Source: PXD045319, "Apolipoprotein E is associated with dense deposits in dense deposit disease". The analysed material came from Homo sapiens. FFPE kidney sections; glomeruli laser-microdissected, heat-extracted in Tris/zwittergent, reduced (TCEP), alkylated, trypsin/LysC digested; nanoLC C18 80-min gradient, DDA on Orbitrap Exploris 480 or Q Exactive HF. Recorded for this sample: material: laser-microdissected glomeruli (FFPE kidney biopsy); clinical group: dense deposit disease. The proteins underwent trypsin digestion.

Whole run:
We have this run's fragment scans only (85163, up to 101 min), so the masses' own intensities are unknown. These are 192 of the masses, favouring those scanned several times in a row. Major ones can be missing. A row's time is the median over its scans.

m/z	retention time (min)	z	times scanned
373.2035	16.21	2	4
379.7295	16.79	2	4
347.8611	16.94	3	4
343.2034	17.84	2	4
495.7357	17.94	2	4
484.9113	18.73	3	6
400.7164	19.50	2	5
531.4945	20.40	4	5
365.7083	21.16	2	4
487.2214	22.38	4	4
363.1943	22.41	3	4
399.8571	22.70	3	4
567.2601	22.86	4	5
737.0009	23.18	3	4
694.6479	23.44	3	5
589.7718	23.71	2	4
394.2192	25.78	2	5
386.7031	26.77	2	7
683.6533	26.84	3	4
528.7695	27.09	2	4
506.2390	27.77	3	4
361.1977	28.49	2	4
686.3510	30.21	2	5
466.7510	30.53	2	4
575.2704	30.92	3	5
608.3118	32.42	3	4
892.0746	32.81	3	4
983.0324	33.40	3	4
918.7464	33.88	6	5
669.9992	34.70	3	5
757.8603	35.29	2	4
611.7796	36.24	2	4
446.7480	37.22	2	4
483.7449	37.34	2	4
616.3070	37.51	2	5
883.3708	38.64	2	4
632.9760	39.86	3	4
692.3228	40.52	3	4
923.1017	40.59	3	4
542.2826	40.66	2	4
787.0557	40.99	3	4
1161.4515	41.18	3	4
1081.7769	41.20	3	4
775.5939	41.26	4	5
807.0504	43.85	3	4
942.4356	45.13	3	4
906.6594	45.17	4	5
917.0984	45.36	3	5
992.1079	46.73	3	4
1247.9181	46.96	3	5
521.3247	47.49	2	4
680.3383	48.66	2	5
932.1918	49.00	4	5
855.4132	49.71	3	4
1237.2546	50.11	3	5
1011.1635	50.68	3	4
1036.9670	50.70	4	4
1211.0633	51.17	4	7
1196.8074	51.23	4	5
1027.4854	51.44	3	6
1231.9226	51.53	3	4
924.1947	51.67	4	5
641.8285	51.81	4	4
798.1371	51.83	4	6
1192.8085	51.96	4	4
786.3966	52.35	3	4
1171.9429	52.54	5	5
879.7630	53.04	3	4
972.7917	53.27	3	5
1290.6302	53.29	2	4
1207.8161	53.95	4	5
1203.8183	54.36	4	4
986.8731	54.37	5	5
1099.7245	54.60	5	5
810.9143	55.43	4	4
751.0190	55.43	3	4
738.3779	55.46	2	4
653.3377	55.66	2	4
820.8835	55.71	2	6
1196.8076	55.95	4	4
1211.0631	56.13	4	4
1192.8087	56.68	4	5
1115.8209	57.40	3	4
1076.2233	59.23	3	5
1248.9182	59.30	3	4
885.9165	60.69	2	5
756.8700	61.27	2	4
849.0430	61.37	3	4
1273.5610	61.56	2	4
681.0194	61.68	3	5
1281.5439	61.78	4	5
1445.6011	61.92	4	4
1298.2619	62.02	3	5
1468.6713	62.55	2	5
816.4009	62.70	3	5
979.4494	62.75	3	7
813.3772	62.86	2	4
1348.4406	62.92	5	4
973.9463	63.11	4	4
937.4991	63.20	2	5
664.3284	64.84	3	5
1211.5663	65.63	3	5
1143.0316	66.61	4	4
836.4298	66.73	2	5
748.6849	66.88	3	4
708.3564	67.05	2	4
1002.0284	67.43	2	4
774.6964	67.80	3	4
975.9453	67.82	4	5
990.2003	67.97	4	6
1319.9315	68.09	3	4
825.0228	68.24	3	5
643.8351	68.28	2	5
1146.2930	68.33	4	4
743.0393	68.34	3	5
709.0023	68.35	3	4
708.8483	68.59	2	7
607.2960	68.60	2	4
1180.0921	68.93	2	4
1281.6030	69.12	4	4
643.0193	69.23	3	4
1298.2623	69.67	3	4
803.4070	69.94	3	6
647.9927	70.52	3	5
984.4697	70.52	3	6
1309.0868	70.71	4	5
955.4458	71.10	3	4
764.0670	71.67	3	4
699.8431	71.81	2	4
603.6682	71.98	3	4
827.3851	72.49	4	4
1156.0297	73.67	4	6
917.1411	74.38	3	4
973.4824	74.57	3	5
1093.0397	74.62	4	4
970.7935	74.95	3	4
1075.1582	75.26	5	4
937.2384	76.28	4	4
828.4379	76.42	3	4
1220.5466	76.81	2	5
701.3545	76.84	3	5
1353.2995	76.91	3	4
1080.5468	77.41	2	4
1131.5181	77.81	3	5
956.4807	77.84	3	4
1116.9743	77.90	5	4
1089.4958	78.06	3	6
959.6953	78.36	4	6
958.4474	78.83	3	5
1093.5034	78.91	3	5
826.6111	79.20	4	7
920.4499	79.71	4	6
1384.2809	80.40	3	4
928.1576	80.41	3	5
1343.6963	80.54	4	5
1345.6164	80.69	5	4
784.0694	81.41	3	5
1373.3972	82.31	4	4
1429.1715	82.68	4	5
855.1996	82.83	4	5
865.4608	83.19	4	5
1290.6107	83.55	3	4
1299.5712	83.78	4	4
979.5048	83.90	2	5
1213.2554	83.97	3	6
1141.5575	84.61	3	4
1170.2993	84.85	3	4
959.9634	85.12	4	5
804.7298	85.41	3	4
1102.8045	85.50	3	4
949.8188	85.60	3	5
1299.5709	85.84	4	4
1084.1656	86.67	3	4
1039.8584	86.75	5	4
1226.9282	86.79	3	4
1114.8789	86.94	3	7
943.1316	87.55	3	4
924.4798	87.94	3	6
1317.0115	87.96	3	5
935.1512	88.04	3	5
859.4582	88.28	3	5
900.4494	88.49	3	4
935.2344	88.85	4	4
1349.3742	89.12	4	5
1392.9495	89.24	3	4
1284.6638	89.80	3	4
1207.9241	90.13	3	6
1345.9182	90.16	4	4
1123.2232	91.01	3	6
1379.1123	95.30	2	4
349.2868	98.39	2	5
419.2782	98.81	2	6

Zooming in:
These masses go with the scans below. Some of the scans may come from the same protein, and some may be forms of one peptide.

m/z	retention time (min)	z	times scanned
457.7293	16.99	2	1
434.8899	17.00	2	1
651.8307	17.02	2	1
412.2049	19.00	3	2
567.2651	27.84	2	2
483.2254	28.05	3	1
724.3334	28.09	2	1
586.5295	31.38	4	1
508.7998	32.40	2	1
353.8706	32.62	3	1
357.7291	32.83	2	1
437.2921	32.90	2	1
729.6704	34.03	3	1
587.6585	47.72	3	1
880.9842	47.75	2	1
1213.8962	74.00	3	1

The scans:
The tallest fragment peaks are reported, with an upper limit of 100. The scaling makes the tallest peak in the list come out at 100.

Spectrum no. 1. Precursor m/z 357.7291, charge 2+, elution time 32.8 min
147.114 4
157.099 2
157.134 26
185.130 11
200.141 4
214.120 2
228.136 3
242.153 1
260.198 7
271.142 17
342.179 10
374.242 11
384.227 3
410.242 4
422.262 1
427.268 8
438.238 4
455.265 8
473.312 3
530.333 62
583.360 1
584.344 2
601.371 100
Sequence: IAGVNIK (confident)
Peak assignments: 147.114 = y1; 157.099 = internal GV; 157.134 = a2; 185.130 = b2; 200.141 = internal NI-CO; 214.120 = internal VN; 228.136 = internal NI; 242.153 = b3; 260.198 = y2; 271.142 = internal GVN; 342.179 = internal AGVN; 374.242 = y3; 384.227 = internal GVNI; 427.268 = a5; 438.238 = b5-NH3; 455.265 = b5; 473.312 = y4; 530.333 = y5; 584.344 = y6-NH3; 601.371 = y6

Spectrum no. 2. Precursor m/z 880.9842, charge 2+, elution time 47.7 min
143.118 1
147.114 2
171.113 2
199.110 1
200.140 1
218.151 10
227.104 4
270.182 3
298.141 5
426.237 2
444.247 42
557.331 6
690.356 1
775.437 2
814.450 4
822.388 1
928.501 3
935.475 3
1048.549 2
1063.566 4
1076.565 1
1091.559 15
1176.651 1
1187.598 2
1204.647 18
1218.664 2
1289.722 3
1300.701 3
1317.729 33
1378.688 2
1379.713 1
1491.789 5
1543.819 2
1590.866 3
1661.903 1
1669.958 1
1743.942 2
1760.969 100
Sequence: VAVLC[Carbamidomethyl]K[Methyl]ENYLLPEAK (probable)
Peak assignments: 143.118 = a2; 147.114 = y1; 171.113 = b2; 199.110 = internal PE-CO; 200.140 = y2-H2O; 218.151 = y2; 227.104 = internal PE; 270.182 = b3; 298.141 = internal PEA; 426.237 = y4-H2O; 444.247 = y4; 557.331 = y5; 814.450 = b7; 928.501 = b8; 1063.566 = a9; 1076.565 = y9; 1091.559 = b9; 1176.651 = a10; 1204.647 = b10; 1218.664 = y10; 1300.701 = b11-NH3; 1317.729 = b11; 1378.688 = y11; 1491.789 = y12; 1543.819 = b13; 1590.866 = y13; 1661.903 = y14; 1760.969 = parent

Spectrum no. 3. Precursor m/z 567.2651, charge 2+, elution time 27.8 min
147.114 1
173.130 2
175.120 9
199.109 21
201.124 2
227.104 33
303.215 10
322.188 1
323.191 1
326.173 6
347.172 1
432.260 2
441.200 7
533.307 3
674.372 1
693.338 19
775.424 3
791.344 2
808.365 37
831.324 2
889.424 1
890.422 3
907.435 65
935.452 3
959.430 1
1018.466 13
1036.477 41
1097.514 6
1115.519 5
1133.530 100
Sequence: PEVDC[Carbamidomethyl]TEKR (confident)
Peak assignments: 175.120 = y1; 199.109 = a2; 227.104 = b2; 303.215 = y2; 326.173 = b3; 347.172 = y5^2+; 432.260 = y3; 441.200 = b4; 533.307 = y4; 693.338 = y5; 791.344 = y6-NH3; 808.365 = y6; 831.324 = b7; 889.424 = y7-H2O; 907.435 = y7; 1018.466 = y8-H2O; 1036.477 = y8; 1133.530 = parent

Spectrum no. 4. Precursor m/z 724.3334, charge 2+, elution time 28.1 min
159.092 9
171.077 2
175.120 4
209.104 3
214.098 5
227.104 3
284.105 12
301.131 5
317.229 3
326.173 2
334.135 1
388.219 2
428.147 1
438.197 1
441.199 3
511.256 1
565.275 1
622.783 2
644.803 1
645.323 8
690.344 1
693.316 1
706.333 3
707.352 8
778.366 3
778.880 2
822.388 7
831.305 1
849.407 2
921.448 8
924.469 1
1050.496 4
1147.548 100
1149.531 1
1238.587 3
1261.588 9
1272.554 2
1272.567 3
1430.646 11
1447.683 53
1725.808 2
Sequence: WNPEVDC[Carbamidomethyl]TEK[Methyl]R (probable)
Peak assignments: 159.092 = imm(W); 175.120 = y1; 227.104 = internal PE; 284.105 = b2-NH3; 301.131 = b2; 317.229 = y2; 326.173 = internal PEV; 441.199 = internal PEVD; 565.275 = y9-H2O^2+; 622.783 = y10-NH3^2+; 707.352 = y5; 822.388 = y6; 921.448 = y7; 1050.496 = y8; 1147.548 = y9; 1261.588 = y10

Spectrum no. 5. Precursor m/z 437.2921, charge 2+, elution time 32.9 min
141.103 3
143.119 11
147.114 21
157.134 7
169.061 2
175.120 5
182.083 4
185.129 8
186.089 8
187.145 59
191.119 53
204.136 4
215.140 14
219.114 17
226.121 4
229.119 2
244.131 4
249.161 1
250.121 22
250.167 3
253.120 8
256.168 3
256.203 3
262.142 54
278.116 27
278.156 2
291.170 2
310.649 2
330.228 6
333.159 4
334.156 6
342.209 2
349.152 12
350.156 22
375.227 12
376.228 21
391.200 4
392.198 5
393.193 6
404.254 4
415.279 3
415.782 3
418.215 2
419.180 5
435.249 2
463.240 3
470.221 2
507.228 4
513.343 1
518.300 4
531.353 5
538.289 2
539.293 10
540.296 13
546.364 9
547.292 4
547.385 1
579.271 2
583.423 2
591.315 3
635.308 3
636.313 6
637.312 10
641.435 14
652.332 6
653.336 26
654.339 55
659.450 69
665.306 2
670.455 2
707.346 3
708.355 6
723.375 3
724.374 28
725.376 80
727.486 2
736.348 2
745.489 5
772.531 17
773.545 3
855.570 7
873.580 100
Sequence: TLLK[Methyl]LSGK (probable)
Peak assignments: 147.114 = y1; 187.145 = a2; 204.136 = y2; 215.140 = b2; 291.170 = y3; 330.228 = y6^2+; 404.254 = y4; 546.364 = y5; 583.423 = b5; 641.435 = y6-H2O; 659.450 = y6; 670.455 = b6; 772.531 = y7; 873.580 = parent

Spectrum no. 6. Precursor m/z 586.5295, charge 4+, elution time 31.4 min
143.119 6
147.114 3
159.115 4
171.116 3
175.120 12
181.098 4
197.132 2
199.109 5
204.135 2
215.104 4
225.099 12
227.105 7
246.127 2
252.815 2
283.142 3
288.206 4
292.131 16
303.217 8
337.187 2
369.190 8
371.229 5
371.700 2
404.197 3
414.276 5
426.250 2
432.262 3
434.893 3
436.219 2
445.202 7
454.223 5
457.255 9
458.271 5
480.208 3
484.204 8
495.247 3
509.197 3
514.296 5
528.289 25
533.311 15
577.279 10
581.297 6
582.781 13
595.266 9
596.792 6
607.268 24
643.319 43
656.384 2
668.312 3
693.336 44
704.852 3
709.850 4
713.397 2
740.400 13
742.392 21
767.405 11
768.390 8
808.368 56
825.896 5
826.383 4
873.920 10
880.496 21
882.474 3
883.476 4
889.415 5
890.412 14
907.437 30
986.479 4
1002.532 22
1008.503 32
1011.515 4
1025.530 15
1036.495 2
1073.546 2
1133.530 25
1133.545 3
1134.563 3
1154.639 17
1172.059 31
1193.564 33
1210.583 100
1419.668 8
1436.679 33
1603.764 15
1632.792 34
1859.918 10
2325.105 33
Against scan 3, the neutral mass is about 1209.57 Da heavier. Recurring here: that scan's y1, y2, y3, y4, y5, y6, y7 and y8. Moved by the same mass: scan 3's b2 to 1436.679 (b12 here).
Sequence: HSVC[Carbamidomethyl]INGK[Methyl]WNPEVDC[Carbamidomethyl]TEKR (probable)
Peak assignments: 175.120 = y1; 199.109 = internal PE-CO; 215.104 = internal VD; 225.099 = b2; 227.105 = internal PE; 303.217 = y2; 404.197 = b10^3+; 432.262 = y3; 454.223 = y7^2+; 484.204 = b4; 533.311 = y4; 596.792 = b10-H2O^2+; 693.336 = y5; 709.850 = b12-H2O^2+; 768.390 = b13^2+; 808.368 = y6; 825.896 = b14^2+; 873.920 = y14^2+; 889.415 = y7-H2O; 890.412 = y7-NH3; 907.437 = y7; 1036.495 = y8; 1133.530 = y9; 1172.059 = parent^2+; 1193.564 = b10-NH3; 1210.583 = b10; 1419.668 = b12-NH3; 1436.679 = b12; 1632.792 = y13; 1859.918 = y15

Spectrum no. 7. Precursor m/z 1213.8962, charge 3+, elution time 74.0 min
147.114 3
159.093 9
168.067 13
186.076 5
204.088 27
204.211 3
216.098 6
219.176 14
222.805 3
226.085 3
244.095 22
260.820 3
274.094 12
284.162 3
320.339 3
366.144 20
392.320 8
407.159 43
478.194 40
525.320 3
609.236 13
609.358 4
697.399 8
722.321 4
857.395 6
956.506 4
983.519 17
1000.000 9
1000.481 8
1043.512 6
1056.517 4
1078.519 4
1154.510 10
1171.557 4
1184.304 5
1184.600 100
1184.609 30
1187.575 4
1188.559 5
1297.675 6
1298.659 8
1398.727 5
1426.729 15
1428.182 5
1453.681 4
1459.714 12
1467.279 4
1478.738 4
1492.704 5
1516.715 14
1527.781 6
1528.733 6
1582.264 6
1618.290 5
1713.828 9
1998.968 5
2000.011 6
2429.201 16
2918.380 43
Sequence: NEYAMIGNNM[Oxidation]ITC[Carbamidomethyl]IN[Deamidated]GIWTELPMC[Carbamidomethyl]VATHQLK (probable)
Peak assignments: 147.114 = y1; 159.093 = imm(W); 216.098 = a2; 226.085 = b2-H2O; 244.095 = b2; 407.159 = b3; 478.194 = b4; 525.320 = y4; 609.236 = b5; 697.399 = y6; 722.321 = b6; 956.506 = y8; 1000.000 = y17^2+; 1078.519 = y28^3+; 1184.600 = y10; 1297.675 = y11; 1426.729 = y12; 1459.714 = y25^2+; 1527.781 = y13; 1713.828 = y14; 1998.968 = y17; 2918.380 = y25

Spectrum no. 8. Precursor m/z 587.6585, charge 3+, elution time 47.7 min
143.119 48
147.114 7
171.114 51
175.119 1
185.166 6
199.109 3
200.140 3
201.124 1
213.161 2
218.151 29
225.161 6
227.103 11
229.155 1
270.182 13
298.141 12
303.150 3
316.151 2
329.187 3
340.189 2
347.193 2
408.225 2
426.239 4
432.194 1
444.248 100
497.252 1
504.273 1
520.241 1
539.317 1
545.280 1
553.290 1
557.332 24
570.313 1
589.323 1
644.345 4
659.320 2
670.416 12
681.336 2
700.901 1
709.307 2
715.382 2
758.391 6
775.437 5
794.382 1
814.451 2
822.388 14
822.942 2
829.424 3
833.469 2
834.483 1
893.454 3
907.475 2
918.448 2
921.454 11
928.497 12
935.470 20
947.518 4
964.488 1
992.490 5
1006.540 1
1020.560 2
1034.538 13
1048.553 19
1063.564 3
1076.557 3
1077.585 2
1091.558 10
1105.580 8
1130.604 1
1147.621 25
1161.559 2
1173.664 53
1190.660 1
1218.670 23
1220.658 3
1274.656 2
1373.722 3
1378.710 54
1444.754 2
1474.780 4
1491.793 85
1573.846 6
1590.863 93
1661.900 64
The same neutral mass as scan 2, at another charge and at about the same time. Shared peaks include scan 2's y2, y4, y5, y10, y11, y12, y13 and y14.
Sequence: VAVLC[Carbamidomethyl]K[Methyl]ENYLLPEAK (probable)
Peak assignments: 143.119 = a2; 147.114 = y1; 171.114 = b2; 185.166 = internal VL-CO; 199.109 = internal PE-CO; 200.140 = y2-H2O; 201.124 = y2-NH3; 213.161 = internal VL; 218.151 = y2; 227.103 = internal PE; 270.182 = b3; 298.141 = internal PEA; 303.150 = internal C[Carbamidomethyl]K[Methyl]; 329.187 = y3-H2O; 340.189 = internal LPE; 347.193 = y3; 426.239 = y4-H2O; 432.194 = internal C[Carbamidomethyl]K[Methyl]E; 444.248 = y4; 520.241 = internal ENYL; 539.317 = y5-H2O; 545.280 = internal LC[Carbamidomethyl]K[Methyl]E; 557.332 = y5; 670.416 = y6; 814.451 = b7; 822.942 = y14-NH3^2+; 928.497 = b8; 947.518 = y8; 1063.564 = a9; 1091.558 = b9; 1218.670 = y10; 1378.710 = y11; 1474.780 = y12-NH3; 1491.793 = y12; 1573.846 = y13-NH3; 1590.863 = y13; 1661.900 = y14

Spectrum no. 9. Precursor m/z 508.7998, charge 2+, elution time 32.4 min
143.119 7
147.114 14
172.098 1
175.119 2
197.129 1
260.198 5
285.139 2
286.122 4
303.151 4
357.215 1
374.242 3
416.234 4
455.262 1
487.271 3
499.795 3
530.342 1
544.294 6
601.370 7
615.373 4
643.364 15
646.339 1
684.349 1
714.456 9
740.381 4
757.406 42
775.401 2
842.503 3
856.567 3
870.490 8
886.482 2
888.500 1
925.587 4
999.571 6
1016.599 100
Compared with scan 1, the neutral mass is about 302.14 Da heavier. The peaks in common include scan 1's y1, y2, y3 and y6. Moved by the same mass: that scan's b2 to 487.271 (b4 here), b3 to 544.294 (b5 here), b5 to 757.406 (b7 here).
Sequence: C[Carbamidomethyl]K[Methyl]IAGVNIK (probable)
Peak assignments: 147.114 = y1; 260.198 = y2; 285.139 = b2-H2O; 286.122 = b2-NH3; 303.151 = b2; 357.215 = y3-NH3; 374.242 = y3; 416.234 = b3; 487.271 = b4; 499.795 = parent-H2O^2+; 544.294 = b5; 601.370 = y6; 615.373 = a6; 643.364 = b6; 714.456 = y7; 740.381 = b7-NH3; 757.406 = b7; 842.503 = a8; 856.567 = y8; 870.490 = b8; 1016.599 = parent

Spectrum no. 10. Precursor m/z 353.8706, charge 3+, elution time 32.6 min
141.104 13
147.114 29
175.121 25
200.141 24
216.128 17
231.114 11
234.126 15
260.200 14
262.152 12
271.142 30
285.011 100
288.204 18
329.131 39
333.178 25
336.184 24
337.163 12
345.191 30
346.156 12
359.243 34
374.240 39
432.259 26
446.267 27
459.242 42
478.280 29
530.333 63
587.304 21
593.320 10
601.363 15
Relative to scan 9, the neutral mass is about 43.00 Da heavier. The peaks in common include that scan's y1, y2, y3 and y6. Shifted by that mass: that scan's b2 to 346.156, b3 to 459.242, b5 to 587.304.
Sequence: [Carbamidomethyl]-C[Carbamidomethyl]KIAGVNIK (likely); C[Carbamidomethyl]K[Carbamidomethyl]IAGVNIK (unlikely)
Positional isomers that this scan does not fully resolve.
Peak assignments, assuming the first: 147.114 = y1; 260.200 = y2; 271.142 = internal GVN; 329.131 = b2-NH3; 346.156 = b2; 374.240 = y3; 459.242 = b3; 530.333 = y5; 587.304 = b5; 601.363 = y6

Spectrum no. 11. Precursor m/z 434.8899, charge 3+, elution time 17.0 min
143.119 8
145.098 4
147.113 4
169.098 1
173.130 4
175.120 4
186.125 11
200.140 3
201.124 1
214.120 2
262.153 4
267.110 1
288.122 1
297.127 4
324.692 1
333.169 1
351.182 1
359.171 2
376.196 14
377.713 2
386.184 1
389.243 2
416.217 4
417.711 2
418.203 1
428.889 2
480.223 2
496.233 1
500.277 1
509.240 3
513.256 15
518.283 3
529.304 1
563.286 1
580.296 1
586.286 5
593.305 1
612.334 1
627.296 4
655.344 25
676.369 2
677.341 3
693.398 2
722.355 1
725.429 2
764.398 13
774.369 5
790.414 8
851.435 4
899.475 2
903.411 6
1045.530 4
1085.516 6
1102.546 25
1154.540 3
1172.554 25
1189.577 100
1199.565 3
Sequence: LSGK[Methyl]EFNHNSR (probable)
Peak assignments: 173.130 = a2; 175.120 = y1; 200.140 = internal GK[Methyl]; 201.124 = b2; 262.153 = y2; 359.171 = y3-NH3; 376.196 = y3; 416.217 = internal SGK[Methyl]E; 428.889 = parent-H2O^3+; 496.233 = y4-NH3; 513.256 = y4; 529.304 = b5; 586.286 = y10-H2O^2+; 627.296 = y5; 676.369 = b6; 774.369 = y6; 790.414 = b7; 903.411 = y7; 1045.530 = y8; 1085.516 = y9-NH3; 1102.546 = y9; 1172.554 = y10-NH3; 1189.577 = y10

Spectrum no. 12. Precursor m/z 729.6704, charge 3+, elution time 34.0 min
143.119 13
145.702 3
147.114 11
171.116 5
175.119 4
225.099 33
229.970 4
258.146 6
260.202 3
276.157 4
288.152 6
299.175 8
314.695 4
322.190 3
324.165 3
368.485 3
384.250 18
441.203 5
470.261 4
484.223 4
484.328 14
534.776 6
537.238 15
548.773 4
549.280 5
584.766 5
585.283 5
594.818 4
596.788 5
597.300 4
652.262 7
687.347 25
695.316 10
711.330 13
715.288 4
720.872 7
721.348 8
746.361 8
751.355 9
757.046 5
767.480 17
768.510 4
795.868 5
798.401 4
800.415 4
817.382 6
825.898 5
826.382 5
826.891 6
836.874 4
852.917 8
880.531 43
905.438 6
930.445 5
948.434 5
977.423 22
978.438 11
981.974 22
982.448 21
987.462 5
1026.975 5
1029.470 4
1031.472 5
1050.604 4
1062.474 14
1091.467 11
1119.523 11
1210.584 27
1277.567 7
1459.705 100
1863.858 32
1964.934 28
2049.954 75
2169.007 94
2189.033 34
Compared with scan 6, the neutral mass is about 156.10 Da lighter. Recurring here: scan 6's b2, b10 and b14^2+. Moved by the same mass: scan 6's y2 to 147.114 (y1 here), y3 to 276.157 (y2 here), y5 to 537.238 (y4 here), y6 to 652.262 (y5 here), y9 to 977.423 (y8 here).
Sequence: HSVC[Carbamidomethyl]INGK[Methyl]WNPEVDC[Carbamidomethyl]TEK (probable)
Peak assignments: 147.114 = y1; 225.099 = b2; 258.146 = y2-H2O; 276.157 = y2; 324.165 = b3; 441.203 = internal PEVD; 537.238 = y4; 548.773 = b9^2+; 549.280 = b9^2+ isotope; 596.788 = b10-H2O^2+; 652.262 = y5; 711.330 = b6; 795.868 = y13^2+; 817.382 = b14-NH3^2+; 825.898 = b14^2+; 977.423 = y8; 981.974 = y16^2+; 1091.467 = y9; 1210.584 = b10; 1277.567 = y10; 1863.858 = y15; 2049.954 = y17

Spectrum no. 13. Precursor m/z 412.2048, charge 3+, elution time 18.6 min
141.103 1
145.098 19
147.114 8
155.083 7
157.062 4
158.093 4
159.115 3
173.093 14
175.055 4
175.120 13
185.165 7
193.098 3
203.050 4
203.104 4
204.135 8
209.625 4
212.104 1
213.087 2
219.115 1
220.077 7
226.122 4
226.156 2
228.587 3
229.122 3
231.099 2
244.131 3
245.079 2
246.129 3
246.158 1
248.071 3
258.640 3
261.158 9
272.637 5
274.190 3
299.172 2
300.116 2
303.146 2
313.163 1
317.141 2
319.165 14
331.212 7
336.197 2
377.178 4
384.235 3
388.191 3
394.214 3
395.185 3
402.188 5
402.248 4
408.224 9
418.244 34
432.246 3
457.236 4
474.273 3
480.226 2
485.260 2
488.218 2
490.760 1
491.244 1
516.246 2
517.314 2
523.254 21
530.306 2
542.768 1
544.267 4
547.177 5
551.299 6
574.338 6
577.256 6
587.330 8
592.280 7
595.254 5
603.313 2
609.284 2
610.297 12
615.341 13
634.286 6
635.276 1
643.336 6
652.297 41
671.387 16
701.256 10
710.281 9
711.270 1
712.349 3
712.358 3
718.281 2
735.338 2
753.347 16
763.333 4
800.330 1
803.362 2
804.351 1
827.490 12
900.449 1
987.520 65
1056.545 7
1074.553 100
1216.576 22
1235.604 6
Sequence: YRHSVC[Carbamidomethyl]IN[Deamidated]GK (probable)
Peak assignments: 147.114 = y1; 204.135 = y2; 229.122 = b3^2+; 272.637 = b4^2+; 303.146 = b2-NH3; 313.163 = b5-H2O^2+; 319.165 = y3; 402.188 = b6^2+; 432.246 = y4; 457.236 = b3; 516.246 = b8^2+; 544.267 = b4; 592.280 = y5; 615.341 = a5; 643.336 = b5; 803.362 = b6

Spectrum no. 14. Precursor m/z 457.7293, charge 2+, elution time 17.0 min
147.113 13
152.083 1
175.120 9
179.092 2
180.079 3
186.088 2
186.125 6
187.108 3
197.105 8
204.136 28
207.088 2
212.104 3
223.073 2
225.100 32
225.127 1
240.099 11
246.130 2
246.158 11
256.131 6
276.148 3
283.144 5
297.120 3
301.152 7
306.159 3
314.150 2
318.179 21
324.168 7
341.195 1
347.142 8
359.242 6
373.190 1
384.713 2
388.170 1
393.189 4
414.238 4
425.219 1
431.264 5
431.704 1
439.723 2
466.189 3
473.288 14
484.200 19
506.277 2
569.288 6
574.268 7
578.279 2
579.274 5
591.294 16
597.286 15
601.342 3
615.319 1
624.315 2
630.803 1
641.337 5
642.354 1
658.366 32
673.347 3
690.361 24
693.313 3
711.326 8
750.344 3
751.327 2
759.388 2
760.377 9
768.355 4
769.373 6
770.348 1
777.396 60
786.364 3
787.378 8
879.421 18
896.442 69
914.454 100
Compared with scan 12, this peptide measures about 1272.55 Da lighter. Shared peaks include scan 12's b2, b3, b6 and y1. Moved by the same mass: that scan's y17 to 777.396 (y7 here).
Sequence: HSVC[Carbamidomethyl]INGK (confident)
Peak assignments: 147.113 = y1; 186.125 = y2-H2O; 187.108 = y2-NH3; 197.105 = a2; 204.136 = y2; 207.088 = b2-H2O; 225.100 = b2; 301.152 = y3-NH3; 306.159 = b3-H2O; 318.179 = y3; 324.168 = b3; 347.142 = internal SVC[Carbamidomethyl]; 373.190 = internal VC[Carbamidomethyl]I; 388.170 = internal C[Carbamidomethyl]IN; 414.238 = y4-NH3; 431.264 = y4; 466.189 = b4-H2O; 484.200 = b4; 569.288 = a5; 574.268 = y5-NH3; 579.274 = b5-H2O; 591.294 = y5; 597.286 = b5; 690.361 = y6; 693.313 = b6-H2O; 711.326 = b6; 750.344 = b7-H2O; 751.327 = b7-NH3; 759.388 = y7-H2O; 760.377 = y7-NH3; 768.355 = b7; 777.396 = y7; 914.454 = parent

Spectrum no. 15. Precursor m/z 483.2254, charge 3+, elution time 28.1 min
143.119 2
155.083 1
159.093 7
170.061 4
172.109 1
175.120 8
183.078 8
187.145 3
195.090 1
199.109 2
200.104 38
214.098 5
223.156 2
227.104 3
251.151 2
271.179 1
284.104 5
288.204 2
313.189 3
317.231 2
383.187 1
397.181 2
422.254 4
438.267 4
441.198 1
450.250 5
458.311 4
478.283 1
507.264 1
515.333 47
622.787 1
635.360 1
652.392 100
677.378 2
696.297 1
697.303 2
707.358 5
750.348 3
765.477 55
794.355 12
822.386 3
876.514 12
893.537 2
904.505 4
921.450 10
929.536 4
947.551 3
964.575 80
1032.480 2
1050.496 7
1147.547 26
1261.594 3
The same neutral mass as scan 4, in a different charge state and at about the same time. Shared peaks include scan 4's y1, y2, y5, y6, y7, y8, y9 and y10.
Sequence: WNPEVDC[Carbamidomethyl]TEK[Methyl]R (probable)
Peak assignments: 159.093 = imm(W); 175.120 = y1; 284.104 = b2-NH3; 317.231 = y2; 383.187 = y9^3+; 622.787 = y10-NH3^2+; 707.358 = y5; 822.386 = y6; 921.450 = y7; 1032.480 = y8-H2O; 1050.496 = y8; 1147.547 = y9; 1261.594 = y10

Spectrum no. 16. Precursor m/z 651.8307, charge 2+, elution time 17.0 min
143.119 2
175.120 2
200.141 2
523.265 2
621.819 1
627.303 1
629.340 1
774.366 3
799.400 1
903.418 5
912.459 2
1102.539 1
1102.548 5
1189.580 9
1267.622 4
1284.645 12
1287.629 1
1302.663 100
Sequence: LSGK[Methyl]EFNHNSR (possible)
Peak assignments: 175.120 = y1; 523.265 = y8^2+; 627.303 = y5; 774.366 = y6; 903.418 = y7; 1102.539 = y9; 1189.580 = y10; 1302.663 = parent

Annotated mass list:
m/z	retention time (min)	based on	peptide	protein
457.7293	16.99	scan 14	HSVC[Carbamidomethyl]INGK	CFHR5
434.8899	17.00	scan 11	LSGK[Methyl]EFNHNSR	CFHR5
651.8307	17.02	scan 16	LSGK[Methyl]EFNHNSR (only a guess)	CFHR5, if the peptide is right
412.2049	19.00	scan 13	YRHSVC[Carbamidomethyl]IN[Deamidated]GK	CFHR5
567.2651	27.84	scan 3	PEVDC[Carbamidomethyl]TEKR	CFHR5
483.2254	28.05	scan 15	WNPEVDC[Carbamidomethyl]TEK[Methyl]R	CFHR5
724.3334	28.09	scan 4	WNPEVDC[Carbamidomethyl]TEK[Methyl]R	CFHR5
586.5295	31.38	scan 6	HSVC[Carbamidomethyl]INGK[Methyl]WNPEVDC[Carbamidomethyl]TEKR	CFHR5
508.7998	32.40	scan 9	C[Carbamidomethyl]K[Methyl]IAGVNIK	CFHR5
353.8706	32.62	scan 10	[Carbamidomethyl]-C[Carbamidomethyl]KIAGVNIK (uncertain)	CFHR5, if the peptide is right
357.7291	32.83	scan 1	IAGVNIK	CFHR5
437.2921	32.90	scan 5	TLLK[Methyl]LSGK	CFHR5
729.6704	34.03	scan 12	HSVC[Carbamidomethyl]INGK[Methyl]WNPEVDC[Carbamidomethyl]TEK	CFHR5
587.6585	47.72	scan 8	VAVLC[Carbamidomethyl]K[Methyl]ENYLLPEAK	CFHR5
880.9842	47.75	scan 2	VAVLC[Carbamidomethyl]K[Methyl]ENYLLPEAK	CFHR5
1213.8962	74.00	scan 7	NEYAMIGNNM[Oxidation]ITC[Carbamidomethyl]IN[Deamidated]GIWTELPMC[Carbamidomethyl]VATHQLK	CFHR5

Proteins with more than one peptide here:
- Scans 1, 2, 3, 4, 5, 6, 7, 8, 9, 11, 12, 13, 14 and 15: 12 peptides of Complement factor H-related protein 5 (CFHR5, Q9BXR6). These scans cover residues 299-329, 331-354, 365-385 and 413-427 of its 569 residues. Scans 10 and 16 may belong here too.